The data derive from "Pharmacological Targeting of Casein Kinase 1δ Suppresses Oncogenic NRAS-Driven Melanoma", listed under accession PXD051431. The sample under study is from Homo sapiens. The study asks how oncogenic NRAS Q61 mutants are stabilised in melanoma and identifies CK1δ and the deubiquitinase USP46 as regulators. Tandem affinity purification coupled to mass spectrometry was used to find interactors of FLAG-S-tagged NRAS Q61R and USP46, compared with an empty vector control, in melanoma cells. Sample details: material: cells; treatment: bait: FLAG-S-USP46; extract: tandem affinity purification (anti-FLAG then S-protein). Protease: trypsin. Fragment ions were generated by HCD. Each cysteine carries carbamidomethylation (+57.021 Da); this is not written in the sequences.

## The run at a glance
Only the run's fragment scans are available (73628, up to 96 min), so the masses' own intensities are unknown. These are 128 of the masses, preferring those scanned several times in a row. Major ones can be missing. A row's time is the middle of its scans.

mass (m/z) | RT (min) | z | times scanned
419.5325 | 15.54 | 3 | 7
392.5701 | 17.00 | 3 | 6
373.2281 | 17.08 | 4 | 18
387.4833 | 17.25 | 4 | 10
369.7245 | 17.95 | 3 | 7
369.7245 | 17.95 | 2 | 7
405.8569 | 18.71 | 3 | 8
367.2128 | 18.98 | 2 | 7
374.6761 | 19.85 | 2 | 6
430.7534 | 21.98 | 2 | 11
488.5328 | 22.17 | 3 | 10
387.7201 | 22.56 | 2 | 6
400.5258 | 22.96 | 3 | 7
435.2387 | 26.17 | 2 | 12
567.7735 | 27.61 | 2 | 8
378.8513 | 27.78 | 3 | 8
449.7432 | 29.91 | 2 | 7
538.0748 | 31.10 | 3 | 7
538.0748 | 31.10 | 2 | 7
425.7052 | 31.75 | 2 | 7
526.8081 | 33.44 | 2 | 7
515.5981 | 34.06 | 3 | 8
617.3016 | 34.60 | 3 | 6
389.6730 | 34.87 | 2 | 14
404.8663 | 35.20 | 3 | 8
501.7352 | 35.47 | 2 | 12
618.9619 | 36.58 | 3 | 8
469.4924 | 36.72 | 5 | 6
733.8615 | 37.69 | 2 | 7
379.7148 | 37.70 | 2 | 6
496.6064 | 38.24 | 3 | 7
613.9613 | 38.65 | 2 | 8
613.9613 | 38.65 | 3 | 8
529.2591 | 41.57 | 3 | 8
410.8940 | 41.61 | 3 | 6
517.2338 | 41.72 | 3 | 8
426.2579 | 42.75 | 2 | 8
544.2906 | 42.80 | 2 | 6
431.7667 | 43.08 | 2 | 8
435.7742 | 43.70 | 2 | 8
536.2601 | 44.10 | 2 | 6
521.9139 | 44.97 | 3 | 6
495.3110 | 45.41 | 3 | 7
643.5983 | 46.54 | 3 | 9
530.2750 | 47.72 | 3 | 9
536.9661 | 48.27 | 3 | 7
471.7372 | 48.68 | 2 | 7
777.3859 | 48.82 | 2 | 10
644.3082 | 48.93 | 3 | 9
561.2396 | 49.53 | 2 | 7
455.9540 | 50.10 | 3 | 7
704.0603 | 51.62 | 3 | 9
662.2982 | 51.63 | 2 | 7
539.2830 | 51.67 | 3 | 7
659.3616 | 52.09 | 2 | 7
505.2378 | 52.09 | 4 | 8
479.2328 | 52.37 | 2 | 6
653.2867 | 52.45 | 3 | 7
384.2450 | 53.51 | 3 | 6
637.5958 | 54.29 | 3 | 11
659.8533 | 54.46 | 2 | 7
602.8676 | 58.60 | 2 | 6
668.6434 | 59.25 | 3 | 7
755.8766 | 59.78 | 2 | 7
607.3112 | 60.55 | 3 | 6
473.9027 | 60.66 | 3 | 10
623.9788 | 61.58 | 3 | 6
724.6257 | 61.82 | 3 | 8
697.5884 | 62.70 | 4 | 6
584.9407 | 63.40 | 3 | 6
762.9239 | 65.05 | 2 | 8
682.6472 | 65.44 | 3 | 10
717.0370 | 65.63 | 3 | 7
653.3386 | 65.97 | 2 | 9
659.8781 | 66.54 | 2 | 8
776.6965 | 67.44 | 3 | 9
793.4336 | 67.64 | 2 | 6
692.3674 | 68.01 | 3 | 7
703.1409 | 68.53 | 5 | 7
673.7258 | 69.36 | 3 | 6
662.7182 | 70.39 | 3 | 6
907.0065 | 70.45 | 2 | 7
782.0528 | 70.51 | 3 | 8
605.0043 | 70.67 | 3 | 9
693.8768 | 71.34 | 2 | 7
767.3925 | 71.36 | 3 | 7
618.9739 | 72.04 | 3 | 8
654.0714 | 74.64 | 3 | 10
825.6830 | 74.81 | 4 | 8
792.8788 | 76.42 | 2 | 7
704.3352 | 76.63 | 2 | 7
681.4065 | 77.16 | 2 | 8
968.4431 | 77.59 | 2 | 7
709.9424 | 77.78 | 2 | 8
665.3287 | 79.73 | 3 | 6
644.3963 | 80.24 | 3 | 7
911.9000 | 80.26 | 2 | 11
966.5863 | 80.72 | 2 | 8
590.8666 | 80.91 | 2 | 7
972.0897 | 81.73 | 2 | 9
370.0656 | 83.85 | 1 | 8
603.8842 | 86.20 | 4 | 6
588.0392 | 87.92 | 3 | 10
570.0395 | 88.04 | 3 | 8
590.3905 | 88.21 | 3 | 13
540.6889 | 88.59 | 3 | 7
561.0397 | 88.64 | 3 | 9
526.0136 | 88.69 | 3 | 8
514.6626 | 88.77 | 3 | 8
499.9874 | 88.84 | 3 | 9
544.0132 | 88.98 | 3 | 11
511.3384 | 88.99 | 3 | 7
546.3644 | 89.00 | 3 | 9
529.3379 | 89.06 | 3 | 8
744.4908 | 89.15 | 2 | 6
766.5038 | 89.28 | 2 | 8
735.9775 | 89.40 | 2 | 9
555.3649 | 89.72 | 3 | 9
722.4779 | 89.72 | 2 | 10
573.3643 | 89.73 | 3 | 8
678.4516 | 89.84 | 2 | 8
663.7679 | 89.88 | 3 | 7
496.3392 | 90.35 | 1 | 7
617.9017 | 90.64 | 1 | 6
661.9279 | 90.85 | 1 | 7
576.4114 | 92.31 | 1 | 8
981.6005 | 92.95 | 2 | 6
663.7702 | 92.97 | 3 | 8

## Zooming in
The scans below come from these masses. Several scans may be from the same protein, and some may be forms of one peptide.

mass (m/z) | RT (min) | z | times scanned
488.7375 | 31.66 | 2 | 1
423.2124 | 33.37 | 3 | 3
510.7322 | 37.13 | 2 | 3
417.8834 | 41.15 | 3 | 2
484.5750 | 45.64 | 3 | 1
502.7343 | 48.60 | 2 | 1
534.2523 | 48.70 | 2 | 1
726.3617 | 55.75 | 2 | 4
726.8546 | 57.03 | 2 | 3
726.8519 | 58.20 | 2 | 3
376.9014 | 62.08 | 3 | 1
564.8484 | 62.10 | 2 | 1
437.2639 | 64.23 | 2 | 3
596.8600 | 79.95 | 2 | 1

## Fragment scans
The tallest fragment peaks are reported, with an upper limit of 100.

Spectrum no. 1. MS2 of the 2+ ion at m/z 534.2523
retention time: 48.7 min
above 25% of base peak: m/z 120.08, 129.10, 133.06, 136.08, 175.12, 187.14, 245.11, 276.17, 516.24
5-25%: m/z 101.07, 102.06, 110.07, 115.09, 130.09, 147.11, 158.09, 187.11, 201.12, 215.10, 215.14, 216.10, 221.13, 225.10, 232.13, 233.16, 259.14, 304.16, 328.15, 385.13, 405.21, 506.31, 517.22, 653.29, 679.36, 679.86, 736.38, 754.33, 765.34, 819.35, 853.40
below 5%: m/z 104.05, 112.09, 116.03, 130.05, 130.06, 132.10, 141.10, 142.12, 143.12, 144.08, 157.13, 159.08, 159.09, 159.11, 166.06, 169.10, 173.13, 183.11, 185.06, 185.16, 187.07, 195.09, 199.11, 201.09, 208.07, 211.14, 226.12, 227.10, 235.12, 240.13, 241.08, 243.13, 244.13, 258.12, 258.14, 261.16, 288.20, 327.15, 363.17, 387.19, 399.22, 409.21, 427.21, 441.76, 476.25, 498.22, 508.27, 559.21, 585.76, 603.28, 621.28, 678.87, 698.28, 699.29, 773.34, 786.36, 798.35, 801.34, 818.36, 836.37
Fragment ions:
y1 +N 133.06
y2 +V 232.13
b2 +LF 261.16
b4 +NT 476.25
b7 +SSD 765.34
b8 +A 836.37
y1-17 116.03
y2-17 215.10
b8-18 818.36
b8-17 819.35
a2 233.16
F immonium 120.08
Plausible peptides: {"LFNTSSDAVN": "99%"}
From: Ubiquitin carboxyl-terminal hydrolase 46 (USP46, P62068)

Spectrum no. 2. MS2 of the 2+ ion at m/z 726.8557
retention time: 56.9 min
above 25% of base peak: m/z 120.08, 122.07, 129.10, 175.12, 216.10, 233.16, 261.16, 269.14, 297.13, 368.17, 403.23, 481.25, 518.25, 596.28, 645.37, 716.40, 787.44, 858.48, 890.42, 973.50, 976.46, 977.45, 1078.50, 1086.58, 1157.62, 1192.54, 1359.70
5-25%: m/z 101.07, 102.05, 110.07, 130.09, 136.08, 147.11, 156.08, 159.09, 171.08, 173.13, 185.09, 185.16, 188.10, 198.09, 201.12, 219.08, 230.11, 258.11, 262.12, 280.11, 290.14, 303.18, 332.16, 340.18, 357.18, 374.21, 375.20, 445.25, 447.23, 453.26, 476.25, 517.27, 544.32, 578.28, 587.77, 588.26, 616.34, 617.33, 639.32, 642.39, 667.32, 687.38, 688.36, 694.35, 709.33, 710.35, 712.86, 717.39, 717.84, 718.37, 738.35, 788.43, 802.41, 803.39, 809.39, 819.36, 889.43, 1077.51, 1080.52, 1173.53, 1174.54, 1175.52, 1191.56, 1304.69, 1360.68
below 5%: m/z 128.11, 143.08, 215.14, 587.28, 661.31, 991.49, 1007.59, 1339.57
Against scan 1, the neutral mass is about 385.21 Da heavier. The peaks in common include that scan's b2 and b4. Moved by the same mass: scan 1's y1 to 518.25 (y4 here), y2 to 617.33 (y5 here).
Fragment ions:
y1 +R 175.12
y2 +D 290.14
y3 +L 403.23
y4 +N(+0.98) 518.25
y5 +V 617.33
y6 +A 688.36
y7 +D 803.39
y8 +S 890.42
y9 +S 977.45
y10 +T 1078.50
y11 +N 1192.54
b2 +LF 261.16
b3 +N 375.20
b4 +T 476.25
y11-18 1174.54
y11-17 1175.52
y11-18^2 587.77
y11-17^2 588.26
y12-18^2 661.31
b8-17 819.36
a2 233.16
prec-18^2 717.84
F immonium 120.08
Plausible peptides: {"LFNTSSDAVN(+0.98)LDR": "98%"}
From: Ubiquitin carboxyl-terminal hydrolase 46 (USP46, P62068)

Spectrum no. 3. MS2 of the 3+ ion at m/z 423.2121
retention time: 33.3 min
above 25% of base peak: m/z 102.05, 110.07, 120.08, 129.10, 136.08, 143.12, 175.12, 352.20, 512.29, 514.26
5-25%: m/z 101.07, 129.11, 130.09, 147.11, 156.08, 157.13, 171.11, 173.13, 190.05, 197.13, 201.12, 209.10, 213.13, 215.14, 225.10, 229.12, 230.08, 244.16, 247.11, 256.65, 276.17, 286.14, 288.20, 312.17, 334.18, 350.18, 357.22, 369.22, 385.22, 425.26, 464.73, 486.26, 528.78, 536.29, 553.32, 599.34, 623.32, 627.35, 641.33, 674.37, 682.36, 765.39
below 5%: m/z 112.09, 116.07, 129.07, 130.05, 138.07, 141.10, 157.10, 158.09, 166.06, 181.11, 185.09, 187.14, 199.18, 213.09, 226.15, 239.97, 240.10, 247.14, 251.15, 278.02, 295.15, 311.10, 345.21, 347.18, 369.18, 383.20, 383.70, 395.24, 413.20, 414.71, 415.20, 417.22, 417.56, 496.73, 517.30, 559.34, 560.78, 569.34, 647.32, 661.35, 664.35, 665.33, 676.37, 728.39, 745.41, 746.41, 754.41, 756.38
Fragment ions:
y1 +R 175.12
y2 +H 312.17
y3 +L 425.26
y3^2 213.13
y4 +Q 553.32
y5 +E 682.36
y6^2 +M(+15.99) 415.20
y7^2 +Y 496.73
y8^2 +K 560.78
b2 +FK 276.17
y1-17 158.09
y2-17 295.15
y4-17 536.29
y5-18 664.35
y5-17 665.33
y6-64 765.39
y6-64^2 383.20
y7-64^2 464.73
y8-64^2 528.78
Q immonium 101.07
E immonium 102.05
H immonium 110.07
R-17 immonium 112.09
F immonium 120.08
R immonium 129.11
Y immonium 136.08
Plausible peptides: {"FKYM(+15.99)EQLHR": "99%"}
From: Ubiquitin carboxyl-terminal hydrolase 46 (USP46, P62068)

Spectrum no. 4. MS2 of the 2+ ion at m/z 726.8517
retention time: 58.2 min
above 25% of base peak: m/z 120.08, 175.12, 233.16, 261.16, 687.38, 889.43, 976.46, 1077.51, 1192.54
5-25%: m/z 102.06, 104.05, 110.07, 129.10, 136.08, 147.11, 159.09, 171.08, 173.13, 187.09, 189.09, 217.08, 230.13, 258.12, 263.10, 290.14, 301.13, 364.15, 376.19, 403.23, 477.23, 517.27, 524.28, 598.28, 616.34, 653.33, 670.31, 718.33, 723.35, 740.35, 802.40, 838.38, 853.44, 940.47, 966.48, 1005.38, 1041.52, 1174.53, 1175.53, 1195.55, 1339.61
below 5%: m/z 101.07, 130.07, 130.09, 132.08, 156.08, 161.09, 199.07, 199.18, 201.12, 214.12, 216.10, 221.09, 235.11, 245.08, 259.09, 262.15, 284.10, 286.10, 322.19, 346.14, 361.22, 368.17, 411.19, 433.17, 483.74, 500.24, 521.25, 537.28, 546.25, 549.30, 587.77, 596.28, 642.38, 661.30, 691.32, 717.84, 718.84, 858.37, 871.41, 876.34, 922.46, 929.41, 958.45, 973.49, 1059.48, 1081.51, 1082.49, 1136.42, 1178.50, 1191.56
Same precursor as scan 2. A modification may sit on another residue here, which would move the fragments between the two sites. The peaks in common include scan 2's b2, y1, y2, y3 and y11.
Fragment ions:
y1 +R 175.12
y2 +D 290.14
y3 +L 403.23
y4 +N 517.27
y5 +V 616.34
y6 +A 687.38
y7 +D 802.40
y8 +S 889.43
y9 +S 976.46
y10 +T 1077.51
y11 +N(+0.98) 1192.54
y12 +F 1339.61
y12^2 670.31
b2 +LF 261.16
b3 +N(+0.98) 376.19
b4 +T 477.23
y4-17 500.24
y11-18 1174.53
y11-18^2 587.77
y12-18^2 661.30
b5-18 546.25
a2 233.16
int TS-28 161.09
int TS-18 171.08
int TS 189.09
int N(+0.98)T-18 199.07
int VN 214.12
int N(+0.98)T 217.08
int FN(+0.98)-28 235.11
int FN(+0.98) 263.10
int FN(+0.98)T-18 346.14
int FN(+0.98)T 364.15
F immonium 120.08
y11-18 iso1 1175.53
Plausible peptides: {"LFN(+0.98)TSSDAVNLDR": "99%"}
From: Ubiquitin carboxyl-terminal hydrolase 46 (USP46, P62068)

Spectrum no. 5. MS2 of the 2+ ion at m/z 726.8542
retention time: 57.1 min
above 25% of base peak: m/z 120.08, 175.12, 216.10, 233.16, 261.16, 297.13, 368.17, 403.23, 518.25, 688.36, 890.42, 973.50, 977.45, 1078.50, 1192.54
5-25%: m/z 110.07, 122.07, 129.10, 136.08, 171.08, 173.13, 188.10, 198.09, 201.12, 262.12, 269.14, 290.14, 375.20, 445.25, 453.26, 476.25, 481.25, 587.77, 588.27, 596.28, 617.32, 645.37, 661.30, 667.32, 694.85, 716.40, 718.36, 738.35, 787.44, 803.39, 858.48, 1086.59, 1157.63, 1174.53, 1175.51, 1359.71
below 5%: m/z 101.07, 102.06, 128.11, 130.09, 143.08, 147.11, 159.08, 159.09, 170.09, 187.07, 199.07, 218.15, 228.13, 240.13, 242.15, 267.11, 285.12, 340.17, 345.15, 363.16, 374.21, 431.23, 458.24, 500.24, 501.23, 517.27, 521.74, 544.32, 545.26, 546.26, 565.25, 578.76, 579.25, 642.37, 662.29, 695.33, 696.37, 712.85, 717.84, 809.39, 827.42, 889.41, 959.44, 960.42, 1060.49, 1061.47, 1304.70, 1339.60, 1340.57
Same precursor as scan 2 and at about the same time. The peaks in common include scan 2's y4, y5, y6, y7, y8, y9, y10 and y11.
Fragment ions:
y1 +R 175.12
y2 +D 290.14
y3 +L 403.23
y4 +N(+0.98) 518.25
y5 +V 617.32
y6 +A 688.36
y7 +D 803.39
y8 +S 890.42
y9 +S 977.45
y10 +T 1078.50
y11 +N 1192.54
y12 +F 1339.60
b2 +LF 261.16
b3 +N 375.20
b4 +T 476.25
y4-18 500.24
y4-17 501.23
y9-18 959.44
y9-17 960.42
y10-18 1060.49
y10-17 1061.47
y11-18 1174.53
y11-17 1175.51
y11-18^2 587.77
y11-17^2 588.27
y12-18^2 661.30
b4-18 458.24
b5-17 546.26
a2 233.16
prec-18^2 717.84
int DA-28 159.08
int DA 187.07
int NT-28 188.10
int NT-18 198.09
int NT 216.10
int FN 262.12
int FNT-18 345.15
int FNT 363.16
F immonium 120.08
Plausible peptides: {"LFNTSSDAVN(+0.98)LDR": "99%"}
From: Ubiquitin carboxyl-terminal hydrolase 46 (USP46, P62068)

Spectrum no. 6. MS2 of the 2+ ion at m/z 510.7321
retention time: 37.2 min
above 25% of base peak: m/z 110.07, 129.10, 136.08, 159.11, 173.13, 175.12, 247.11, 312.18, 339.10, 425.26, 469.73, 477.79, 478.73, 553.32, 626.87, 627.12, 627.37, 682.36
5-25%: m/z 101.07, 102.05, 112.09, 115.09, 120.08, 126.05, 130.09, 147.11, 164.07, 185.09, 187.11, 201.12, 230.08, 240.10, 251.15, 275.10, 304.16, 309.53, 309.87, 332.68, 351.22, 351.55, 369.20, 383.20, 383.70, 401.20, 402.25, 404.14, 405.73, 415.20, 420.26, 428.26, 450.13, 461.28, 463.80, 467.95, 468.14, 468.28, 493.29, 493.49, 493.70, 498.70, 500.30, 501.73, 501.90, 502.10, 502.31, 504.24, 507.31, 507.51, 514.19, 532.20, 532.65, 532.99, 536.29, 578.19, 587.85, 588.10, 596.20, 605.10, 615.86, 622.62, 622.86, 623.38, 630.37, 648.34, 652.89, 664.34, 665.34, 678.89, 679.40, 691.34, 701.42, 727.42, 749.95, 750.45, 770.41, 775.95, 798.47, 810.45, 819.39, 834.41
Compared with scan 3, this peptide measures about 247.16 Da lighter. Recurring here: scan 3's y1, y2, y3, y4, y5 and y6^2.
Fragment ions:
y1 +R 175.12
y2 +H 312.18
y3 +L 425.26
y4 +Q 553.32
y5 +E 682.36
y6^2 +M(+15.99) 415.20
b2 +(+27.99)-YM(+15.99) 339.10
b3 +E 468.14
b4 +Q 596.20
y4-17 536.29
y5-18 664.34
y5-17 665.34
y5-18^2 332.68
y6-64^2 383.20
b2-64 275.10
b3-64 404.14
b3-18 450.13
b4-64 532.20
b4-18 578.19
a1 164.07
prec-64^2 478.73
prec-18^2 501.73
Q immonium 101.07
E immonium 102.05
H immonium 110.07
R-17 immonium 112.09
Y immonium 136.08
Plausible peptides: {"(+27.99)-YM(+15.99)EQLHR": "90%"}
From: Ubiquitin carboxyl-terminal hydrolase 46 (USP46, P62068)

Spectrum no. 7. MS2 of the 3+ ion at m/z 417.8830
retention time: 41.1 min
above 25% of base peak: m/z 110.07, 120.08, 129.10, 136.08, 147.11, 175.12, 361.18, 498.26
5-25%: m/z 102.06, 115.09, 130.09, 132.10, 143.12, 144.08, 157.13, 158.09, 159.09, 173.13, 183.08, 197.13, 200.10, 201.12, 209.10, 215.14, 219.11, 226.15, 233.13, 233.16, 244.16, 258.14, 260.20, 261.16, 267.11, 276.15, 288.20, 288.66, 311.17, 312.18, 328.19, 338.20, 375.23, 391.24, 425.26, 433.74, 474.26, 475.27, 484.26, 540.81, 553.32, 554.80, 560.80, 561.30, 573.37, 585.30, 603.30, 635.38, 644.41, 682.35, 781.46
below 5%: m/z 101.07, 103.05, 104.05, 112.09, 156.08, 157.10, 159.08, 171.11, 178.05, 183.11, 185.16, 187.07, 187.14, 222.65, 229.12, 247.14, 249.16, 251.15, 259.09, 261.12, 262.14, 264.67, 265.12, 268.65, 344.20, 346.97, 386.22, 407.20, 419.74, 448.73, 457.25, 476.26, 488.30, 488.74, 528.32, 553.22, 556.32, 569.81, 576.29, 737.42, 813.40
Against scan 3, this peptide measures about 15.99 Da lighter. The peaks in common include that scan's y1, y2, y3, y4 and y5. Moved by the same mass, divided by the ion's charge: scan 3's y6^2 to 407.20, y7^2 to 488.74.
Fragment ions:
y1 +R 175.12
y2 +H 312.18
y3 +L 425.26
y4 +Q 553.32
y5 +E 682.35
y6 +M 813.40
y6^2 407.20
y7^2 +Y 488.74
y1-17 158.09
y4-17^2 268.65
Q immonium 101.07
E immonium 102.06
M immonium 104.05
H immonium 110.07
R-17 immonium 112.09
F immonium 120.08
Y immonium 136.08
Plausible peptides: {"FKYMEQLHR": "99%"}
From: Ubiquitin carboxyl-terminal hydrolase 46 (USP46, P62068)

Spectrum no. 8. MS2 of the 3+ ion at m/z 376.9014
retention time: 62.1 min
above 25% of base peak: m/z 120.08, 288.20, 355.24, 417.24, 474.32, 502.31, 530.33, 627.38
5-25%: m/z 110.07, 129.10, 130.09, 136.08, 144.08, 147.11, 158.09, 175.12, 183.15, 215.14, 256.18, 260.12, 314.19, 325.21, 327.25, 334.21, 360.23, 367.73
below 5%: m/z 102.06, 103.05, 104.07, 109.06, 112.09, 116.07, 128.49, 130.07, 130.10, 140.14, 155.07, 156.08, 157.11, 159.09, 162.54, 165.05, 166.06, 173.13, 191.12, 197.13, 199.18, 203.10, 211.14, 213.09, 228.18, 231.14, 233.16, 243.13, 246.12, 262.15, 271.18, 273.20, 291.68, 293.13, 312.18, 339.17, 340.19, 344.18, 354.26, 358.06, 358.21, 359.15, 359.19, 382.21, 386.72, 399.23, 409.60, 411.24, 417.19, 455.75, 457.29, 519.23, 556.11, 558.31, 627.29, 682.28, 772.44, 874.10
Fragment ions:
y1 +R 175.12
y2 +L 288.20
y3 +E 417.24
y4 +L 530.33
y5 +P 627.38
y5^2 314.19
b2 +RV 256.18
b3 +V 355.24
b4 +F 502.31
y1-18 157.11
y1-17 158.09
y2-17 271.18
y3-18 399.23
b2-17^2 120.08
a2 228.18
a3 327.25
a4 474.32
int PL-28 183.15
int PL 211.14
int LE-28 215.14
int LE 243.13
int PLE 340.19
int FPL 358.21
E immonium 102.06
R-17 immonium 112.09
Plausible peptides: {"RVVFPLELR": "99%"}
From: Ubiquitin carboxyl-terminal hydrolase 46 (USP46, P62068) (or a close relative)

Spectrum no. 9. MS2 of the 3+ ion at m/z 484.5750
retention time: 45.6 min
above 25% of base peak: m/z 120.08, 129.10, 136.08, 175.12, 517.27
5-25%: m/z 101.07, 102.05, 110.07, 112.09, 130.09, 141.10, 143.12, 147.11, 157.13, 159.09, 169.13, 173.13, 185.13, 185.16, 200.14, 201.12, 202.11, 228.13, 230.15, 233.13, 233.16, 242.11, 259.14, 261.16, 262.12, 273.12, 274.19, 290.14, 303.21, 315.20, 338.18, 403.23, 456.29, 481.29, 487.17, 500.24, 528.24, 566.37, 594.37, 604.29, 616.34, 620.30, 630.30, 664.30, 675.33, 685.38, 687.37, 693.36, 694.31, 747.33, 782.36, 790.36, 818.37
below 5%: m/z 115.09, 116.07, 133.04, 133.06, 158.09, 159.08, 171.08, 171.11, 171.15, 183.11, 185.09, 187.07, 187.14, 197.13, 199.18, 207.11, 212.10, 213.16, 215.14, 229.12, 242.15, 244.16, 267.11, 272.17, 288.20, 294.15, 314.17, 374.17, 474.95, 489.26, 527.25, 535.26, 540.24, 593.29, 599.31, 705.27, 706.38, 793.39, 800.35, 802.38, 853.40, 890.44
Against scan 4, this peptide measures about 0.99 Da lighter. The peaks in common include that scan's b2, y1, y2, y3, y4, y5 and y6.
Fragment ions:
y1 +R 175.12
y2 +D 290.14
y3 +L 403.23
y4 +N 517.27
y4^2 259.14
y5 +V 616.34
y6 +A 687.37
b2 +LF 261.16
y1-17 158.09
y2-17 273.12
y4-17 500.24
y5-17 599.31
b7-18 747.33
b8-18 818.37
a2 233.16
R-17 immonium 112.09
F immonium 120.08
Plausible peptides: {"LFNTSSDAVNLDR": "99%"}
From: Ubiquitin carboxyl-terminal hydrolase 46 (USP46, P62068)

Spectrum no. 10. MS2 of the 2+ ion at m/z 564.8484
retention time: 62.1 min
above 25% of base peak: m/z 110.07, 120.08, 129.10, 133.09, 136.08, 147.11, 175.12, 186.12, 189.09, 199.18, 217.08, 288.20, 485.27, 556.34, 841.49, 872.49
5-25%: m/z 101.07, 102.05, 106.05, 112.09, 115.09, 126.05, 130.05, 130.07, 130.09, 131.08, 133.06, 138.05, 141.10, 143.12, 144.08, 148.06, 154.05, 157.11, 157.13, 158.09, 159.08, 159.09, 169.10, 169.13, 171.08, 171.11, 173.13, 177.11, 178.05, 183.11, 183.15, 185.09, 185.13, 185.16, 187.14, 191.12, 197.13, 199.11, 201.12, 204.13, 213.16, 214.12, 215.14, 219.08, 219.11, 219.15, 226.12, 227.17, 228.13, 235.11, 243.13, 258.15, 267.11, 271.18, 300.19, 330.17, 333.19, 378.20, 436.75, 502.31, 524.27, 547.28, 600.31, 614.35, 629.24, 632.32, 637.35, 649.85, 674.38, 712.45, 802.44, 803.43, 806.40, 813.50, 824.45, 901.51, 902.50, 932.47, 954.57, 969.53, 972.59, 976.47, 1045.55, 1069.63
The same neutral mass as scan 8, at another charge and at about the same time. The peaks in common include that scan's b4, y1 and y2.
Fragment ions:
y1 +R 175.12
y2 +L 288.20
y8 972.59
b4 502.31
b5^2 +P 300.19
b6 +L 712.45
b7 +E 841.49
b8 +L 954.57
y1-18 157.11
y1-17 158.09
y2-17 271.18
a7 813.50
prec-17^2 556.34
E immonium 102.05
R-17 immonium 112.09
F immonium 120.08
Plausible peptides: {"RVVFPLELR": "99%"}
From: Ubiquitin carboxyl-terminal hydrolase 46 (USP46, P62068) (or a close relative)

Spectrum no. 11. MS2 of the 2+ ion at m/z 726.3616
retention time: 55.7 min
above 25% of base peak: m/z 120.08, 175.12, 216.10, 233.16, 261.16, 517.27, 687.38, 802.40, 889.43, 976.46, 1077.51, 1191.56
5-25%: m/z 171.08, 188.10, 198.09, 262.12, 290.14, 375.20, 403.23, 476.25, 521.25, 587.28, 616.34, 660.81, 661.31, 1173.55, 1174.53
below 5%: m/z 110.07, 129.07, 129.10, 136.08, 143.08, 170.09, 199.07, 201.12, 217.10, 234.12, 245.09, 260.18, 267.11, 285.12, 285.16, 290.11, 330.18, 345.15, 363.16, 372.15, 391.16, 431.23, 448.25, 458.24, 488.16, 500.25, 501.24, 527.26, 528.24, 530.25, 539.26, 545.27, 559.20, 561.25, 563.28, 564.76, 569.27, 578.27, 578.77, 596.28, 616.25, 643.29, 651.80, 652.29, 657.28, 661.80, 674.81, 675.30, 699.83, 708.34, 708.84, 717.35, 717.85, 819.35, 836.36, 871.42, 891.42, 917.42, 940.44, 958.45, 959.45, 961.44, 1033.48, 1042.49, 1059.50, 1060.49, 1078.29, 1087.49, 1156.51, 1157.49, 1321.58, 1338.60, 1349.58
Same neutral mass as scan 9, in a different charge state, but 10 min later. Shared peaks include scan 9's b2, y1, y2, y3, y4, y5 and y6.
Fragment ions:
y1 +R 175.12
y2 +D 290.14
y3 +L 403.23
y4 +N 517.27
y5 +V 616.34
y6 +A 687.38
y7 +D 802.40
y8 +S 889.43
y9 +S 976.46
y10 +T 1077.51
y10^2 539.26
y11 +N 1191.56
y11^2 596.28
b2 +LF 261.16
b3 +N 375.20
b4 +T 476.25
b5 +S 563.28
y4-17 500.25
y8-18 871.42
y9-18 958.45
y9-17 959.45
y10-18 1059.50
y10-17 1060.49
y10-18^2 530.25
y11-18 1173.55
y11-17 1174.53
y11-18^2 587.28
y12-18^2 660.81
y12-17^2 661.31
b4-18 458.24
b5-18 545.27
b8-17 819.35
a2 233.16
a4 448.25
prec-18^2 717.35
prec-17^2 717.85
int NT-28 188.10
int NT-18 198.09
int NT 216.10
int FN-28 234.12
int FN 262.12
int FNT-18 345.15
int FNT 363.16
F immonium 120.08
Plausible peptides: {"LFNTSSDAVNLDR": "99%"}
From: Ubiquitin carboxyl-terminal hydrolase 46 (USP46, P62068)

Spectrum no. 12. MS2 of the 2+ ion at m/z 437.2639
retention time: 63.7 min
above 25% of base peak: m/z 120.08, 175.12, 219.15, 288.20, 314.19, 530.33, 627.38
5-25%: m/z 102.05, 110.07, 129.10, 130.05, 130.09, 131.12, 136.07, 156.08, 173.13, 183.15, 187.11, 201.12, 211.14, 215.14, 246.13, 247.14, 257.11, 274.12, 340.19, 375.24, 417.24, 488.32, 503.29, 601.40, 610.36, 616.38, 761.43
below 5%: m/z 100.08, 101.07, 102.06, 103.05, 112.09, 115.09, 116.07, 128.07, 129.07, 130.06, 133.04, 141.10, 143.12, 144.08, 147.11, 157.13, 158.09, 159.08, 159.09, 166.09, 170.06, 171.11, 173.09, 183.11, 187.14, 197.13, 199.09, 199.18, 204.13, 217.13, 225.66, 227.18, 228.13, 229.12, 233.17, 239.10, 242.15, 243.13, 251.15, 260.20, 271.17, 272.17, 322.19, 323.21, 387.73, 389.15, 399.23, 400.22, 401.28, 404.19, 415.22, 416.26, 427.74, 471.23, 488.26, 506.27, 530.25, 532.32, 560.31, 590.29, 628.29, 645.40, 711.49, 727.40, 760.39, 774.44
Against scan 10, the neutral mass is about 255.17 Da lighter. The peaks in common include that scan's y1 and y2. Shifted by that mass: that scan's b4 to 247.14 (b2 here).
Fragment ions:
y1 +R 175.12
y2 +L 288.20
y3 +E 417.24
y4 +L 530.33
y5 +P 627.38
y5^2 314.19
y6 +F 774.44
y6^2 387.73
b2 +VF 247.14
y1-17 158.09
y2-17 271.17
y3-18 399.23
y3-17 400.22
y5-17 610.36
a2 219.15
int PL-28 183.15
int PL 211.14
int LE-28 215.14
int LE 243.13
int PLE 340.19
E immonium 102.05
R-17 immonium 112.09
F immonium 120.08
Plausible peptides: {"VFPLELR": "99%"}
From: Ubiquitin carboxyl-terminal hydrolase 46 (USP46, P62068) (or a close relative)

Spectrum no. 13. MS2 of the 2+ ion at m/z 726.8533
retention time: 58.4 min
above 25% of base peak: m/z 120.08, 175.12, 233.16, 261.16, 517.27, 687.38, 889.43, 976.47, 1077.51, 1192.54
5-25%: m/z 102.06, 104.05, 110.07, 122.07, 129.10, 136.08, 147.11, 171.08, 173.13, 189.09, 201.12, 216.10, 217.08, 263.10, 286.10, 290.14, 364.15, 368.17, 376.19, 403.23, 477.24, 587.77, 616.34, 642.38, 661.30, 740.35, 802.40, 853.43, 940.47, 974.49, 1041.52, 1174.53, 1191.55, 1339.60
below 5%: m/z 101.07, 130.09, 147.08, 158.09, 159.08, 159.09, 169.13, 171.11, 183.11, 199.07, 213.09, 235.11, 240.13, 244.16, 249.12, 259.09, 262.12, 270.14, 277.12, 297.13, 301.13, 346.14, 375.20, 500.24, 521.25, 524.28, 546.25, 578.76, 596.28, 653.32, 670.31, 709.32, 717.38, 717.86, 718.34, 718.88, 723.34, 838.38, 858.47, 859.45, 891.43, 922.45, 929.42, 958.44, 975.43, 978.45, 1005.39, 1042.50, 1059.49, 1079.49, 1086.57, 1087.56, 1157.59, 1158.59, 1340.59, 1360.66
The same precursor as scan 5. A modification may sit on another residue here, which would move the fragments between the two sites. The peaks in common include scan 5's b2, y1, y2, y3, y11 and y12.
Fragment ions:
y1 +R 175.12
y2 +D 290.14
y3 +L 403.23
y4 +N 517.27
y5 +V 616.34
y6 +A 687.38
y7 +D 802.40
y8 +S 889.43
y9 +S 976.47
y10 +T 1077.51
y11 +N(+0.98) 1192.54
y12 +F 1339.60
b2 +LF 261.16
b3 +N(+0.98) 376.19
b4 +T 477.24
y1-17 158.09
y4-17 500.24
y11-18 1174.53
y11-18^2 587.77
y12-18^2 661.30
b5-18 546.25
a2 233.16
prec-17^2 718.34
int TS-18 171.08
int AV 171.11
int TS 189.09
int N(+0.98)T-18 199.07
int N(+0.98)T 217.08
int FN(+0.98)-28 235.11
int FN(+0.98) 263.10
int FN(+0.98)T-18 346.14
int FN(+0.98)T 364.15
F immonium 120.08
Plausible peptides: {"LFN(+0.98)TSSDAVNLDR": "99%"}
From: Ubiquitin carboxyl-terminal hydrolase 46 (USP46, P62068)

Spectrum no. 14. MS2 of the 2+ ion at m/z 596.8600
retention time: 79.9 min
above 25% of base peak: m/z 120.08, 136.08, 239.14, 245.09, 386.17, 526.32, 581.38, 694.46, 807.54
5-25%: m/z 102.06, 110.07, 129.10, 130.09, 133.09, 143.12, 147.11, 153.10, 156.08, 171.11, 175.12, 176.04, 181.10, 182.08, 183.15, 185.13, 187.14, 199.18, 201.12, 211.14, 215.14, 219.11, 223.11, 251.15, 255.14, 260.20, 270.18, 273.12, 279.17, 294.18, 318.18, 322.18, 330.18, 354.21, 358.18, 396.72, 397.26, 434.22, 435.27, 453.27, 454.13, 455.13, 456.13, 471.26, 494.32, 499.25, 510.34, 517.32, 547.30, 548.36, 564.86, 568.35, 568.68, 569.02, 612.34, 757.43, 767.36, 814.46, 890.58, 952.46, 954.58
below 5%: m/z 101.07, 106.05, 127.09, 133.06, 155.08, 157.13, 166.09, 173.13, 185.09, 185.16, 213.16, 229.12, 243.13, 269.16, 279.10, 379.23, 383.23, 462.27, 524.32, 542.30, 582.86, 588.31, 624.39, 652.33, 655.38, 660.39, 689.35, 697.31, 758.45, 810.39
Fragment ions:
y1 +K 147.11
y2 +L 260.20
y3 +H 397.26
y4 +L 510.34
y5 +A 581.38
y6 +L 694.46
y7 +I 807.54
y8 +M(+15.99) 954.58
y9^2 +P 526.32
b2 +(+27.99)-LP 239.14
b3 +M(+15.99) 386.17
b4 +I 499.25
b5 +L 612.34
y1-18 129.10
y1-17 130.09
y8-64 890.58
y9-64^2 494.32
b3-64 322.18
a2 211.14
a3 358.18
a4 471.26
prec-64^2 564.86
int LALH 435.27
int PM(+15.99)ILA 542.30
int PM(+15.99)ILAL 655.38
H immonium 110.07
Plausible peptides: {"(+27.99)-LPM(+15.99)ILALHLK": "90%"}
From: Ubiquitin carboxyl-terminal hydrolase 46 (USP46, P62068) (or a close relative)

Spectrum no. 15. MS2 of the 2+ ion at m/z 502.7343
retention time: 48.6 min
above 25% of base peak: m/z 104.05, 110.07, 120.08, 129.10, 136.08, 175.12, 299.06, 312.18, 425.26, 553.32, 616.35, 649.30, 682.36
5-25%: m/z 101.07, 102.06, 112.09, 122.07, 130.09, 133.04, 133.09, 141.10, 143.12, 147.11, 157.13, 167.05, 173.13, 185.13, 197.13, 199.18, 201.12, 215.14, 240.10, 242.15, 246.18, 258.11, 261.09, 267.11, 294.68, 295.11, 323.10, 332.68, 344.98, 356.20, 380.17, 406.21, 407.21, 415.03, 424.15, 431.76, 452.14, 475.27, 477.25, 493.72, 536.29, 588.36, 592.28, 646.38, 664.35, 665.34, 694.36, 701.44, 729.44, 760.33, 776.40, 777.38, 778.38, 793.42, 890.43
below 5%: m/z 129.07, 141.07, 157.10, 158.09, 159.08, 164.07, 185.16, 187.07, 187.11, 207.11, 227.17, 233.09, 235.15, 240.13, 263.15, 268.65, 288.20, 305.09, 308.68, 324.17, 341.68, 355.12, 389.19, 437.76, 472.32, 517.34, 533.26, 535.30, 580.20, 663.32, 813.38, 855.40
Relative to scan 6, the neutral mass is about 16.00 Da lighter. Shared peaks include that scan's y1, y2, y3, y4 and y5. Shifted by that mass, divided by the ion's charge: that scan's b2 to 323.10, b3 to 452.14, b4 to 580.20, y6^2 to 407.21.
Fragment ions:
y1 +R 175.12
y2 +H 312.18
y3 +L 425.26
y4 +Q 553.32
y5 +E 682.36
y5^2 341.68
y6^2 +M 407.21
b2 +(+27.99)-YM 323.10
b3 +E 452.14
b4 +Q 580.20
y1-17 158.09
y4-18 535.30
y4-17 536.29
y4-17^2 268.65
y5-18 664.35
y5-17 665.34
y5-18^2 332.68
b2-18 305.09
a1 164.07
a2 295.11
prec-18^2 493.72
int ME-28 233.09
int EQ-18 240.10
int QL 242.15
int EQ 258.11
int ME 261.09
Q immonium 101.07
E immonium 102.06
M immonium 104.05
H immonium 110.07
R-17 immonium 112.09
Y immonium 136.08
Plausible peptides: {"(+27.99)-YMEQLHR": "90%"}
From: Ubiquitin carboxyl-terminal hydrolase 46 (USP46, P62068)

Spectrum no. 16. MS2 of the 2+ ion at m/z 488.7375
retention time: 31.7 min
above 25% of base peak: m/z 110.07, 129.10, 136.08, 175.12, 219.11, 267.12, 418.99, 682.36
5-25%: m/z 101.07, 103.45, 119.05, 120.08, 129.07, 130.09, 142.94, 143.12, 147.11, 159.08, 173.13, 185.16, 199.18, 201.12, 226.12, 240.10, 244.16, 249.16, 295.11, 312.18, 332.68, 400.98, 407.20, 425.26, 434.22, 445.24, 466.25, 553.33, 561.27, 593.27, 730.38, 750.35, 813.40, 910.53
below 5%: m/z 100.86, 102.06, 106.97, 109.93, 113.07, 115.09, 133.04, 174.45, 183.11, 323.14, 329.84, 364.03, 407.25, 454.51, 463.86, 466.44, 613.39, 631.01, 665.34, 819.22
Compared with scan 15, this peptide measures about 27.99 Da lighter. The peaks in common include that scan's y1, y2, y3, y4, y5 and y6^2. Shifted by that mass: scan 15's b2 to 295.11.
Fragment ions:
y1 +R 175.12
y2 +H 312.18
y3 +L 425.26
y4 +Q 553.33
y5 +E 682.36
y6 +M 813.40
y6^2 407.20
b2 +YM 295.11
y3-18 407.25
y5-17 665.34
y5-18^2 332.68
a2 267.12
Q immonium 101.07
E immonium 102.06
H immonium 110.07
Y immonium 136.08
Plausible peptides: {"YMEQLHR": "99%"}
From: Ubiquitin carboxyl-terminal hydrolase 46 (USP46, P62068)

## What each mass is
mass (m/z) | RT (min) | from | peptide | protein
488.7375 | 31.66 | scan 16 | YMEQLHR | USP46
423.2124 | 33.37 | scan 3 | FKYM(+15.99)EQLHR | USP46
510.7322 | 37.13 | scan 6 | (+27.99)-YM(+15.99)EQLHR | USP46
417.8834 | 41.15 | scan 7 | FKYMEQLHR | USP46
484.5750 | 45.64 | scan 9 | LFNTSSDAVNLDR | USP46
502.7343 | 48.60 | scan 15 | (+27.99)-YMEQLHR | USP46
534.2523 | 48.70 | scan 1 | LFNTSSDAVN | USP46
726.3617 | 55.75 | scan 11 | LFNTSSDAVNLDR | USP46
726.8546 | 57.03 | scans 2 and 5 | LFNTSSDAVN(+0.98)LDR | USP46
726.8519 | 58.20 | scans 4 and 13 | LFN(+0.98)TSSDAVNLDR | USP46
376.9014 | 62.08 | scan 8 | RVVFPLELR | USP46 (or a close relative)
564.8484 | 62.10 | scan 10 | RVVFPLELR | USP46 (or a close relative)
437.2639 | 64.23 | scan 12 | VFPLELR | USP46 (or a close relative)
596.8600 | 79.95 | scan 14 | (+27.99)-LPM(+15.99)ILALHLK | USP46 (or a close relative)

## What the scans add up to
- Scans 1, 2, 3, 4, 5, 6, 7, 8, 9, 10, 11, 12, 13, 14, 15 and 16: 7 peptides of Ubiquitin carboxyl-terminal hydrolase 46 (USP46, P62068). These scans cover residues 247-256, 258-266 and 273-294 of its 366 residues. 3 of the peptides could also come from a close relative.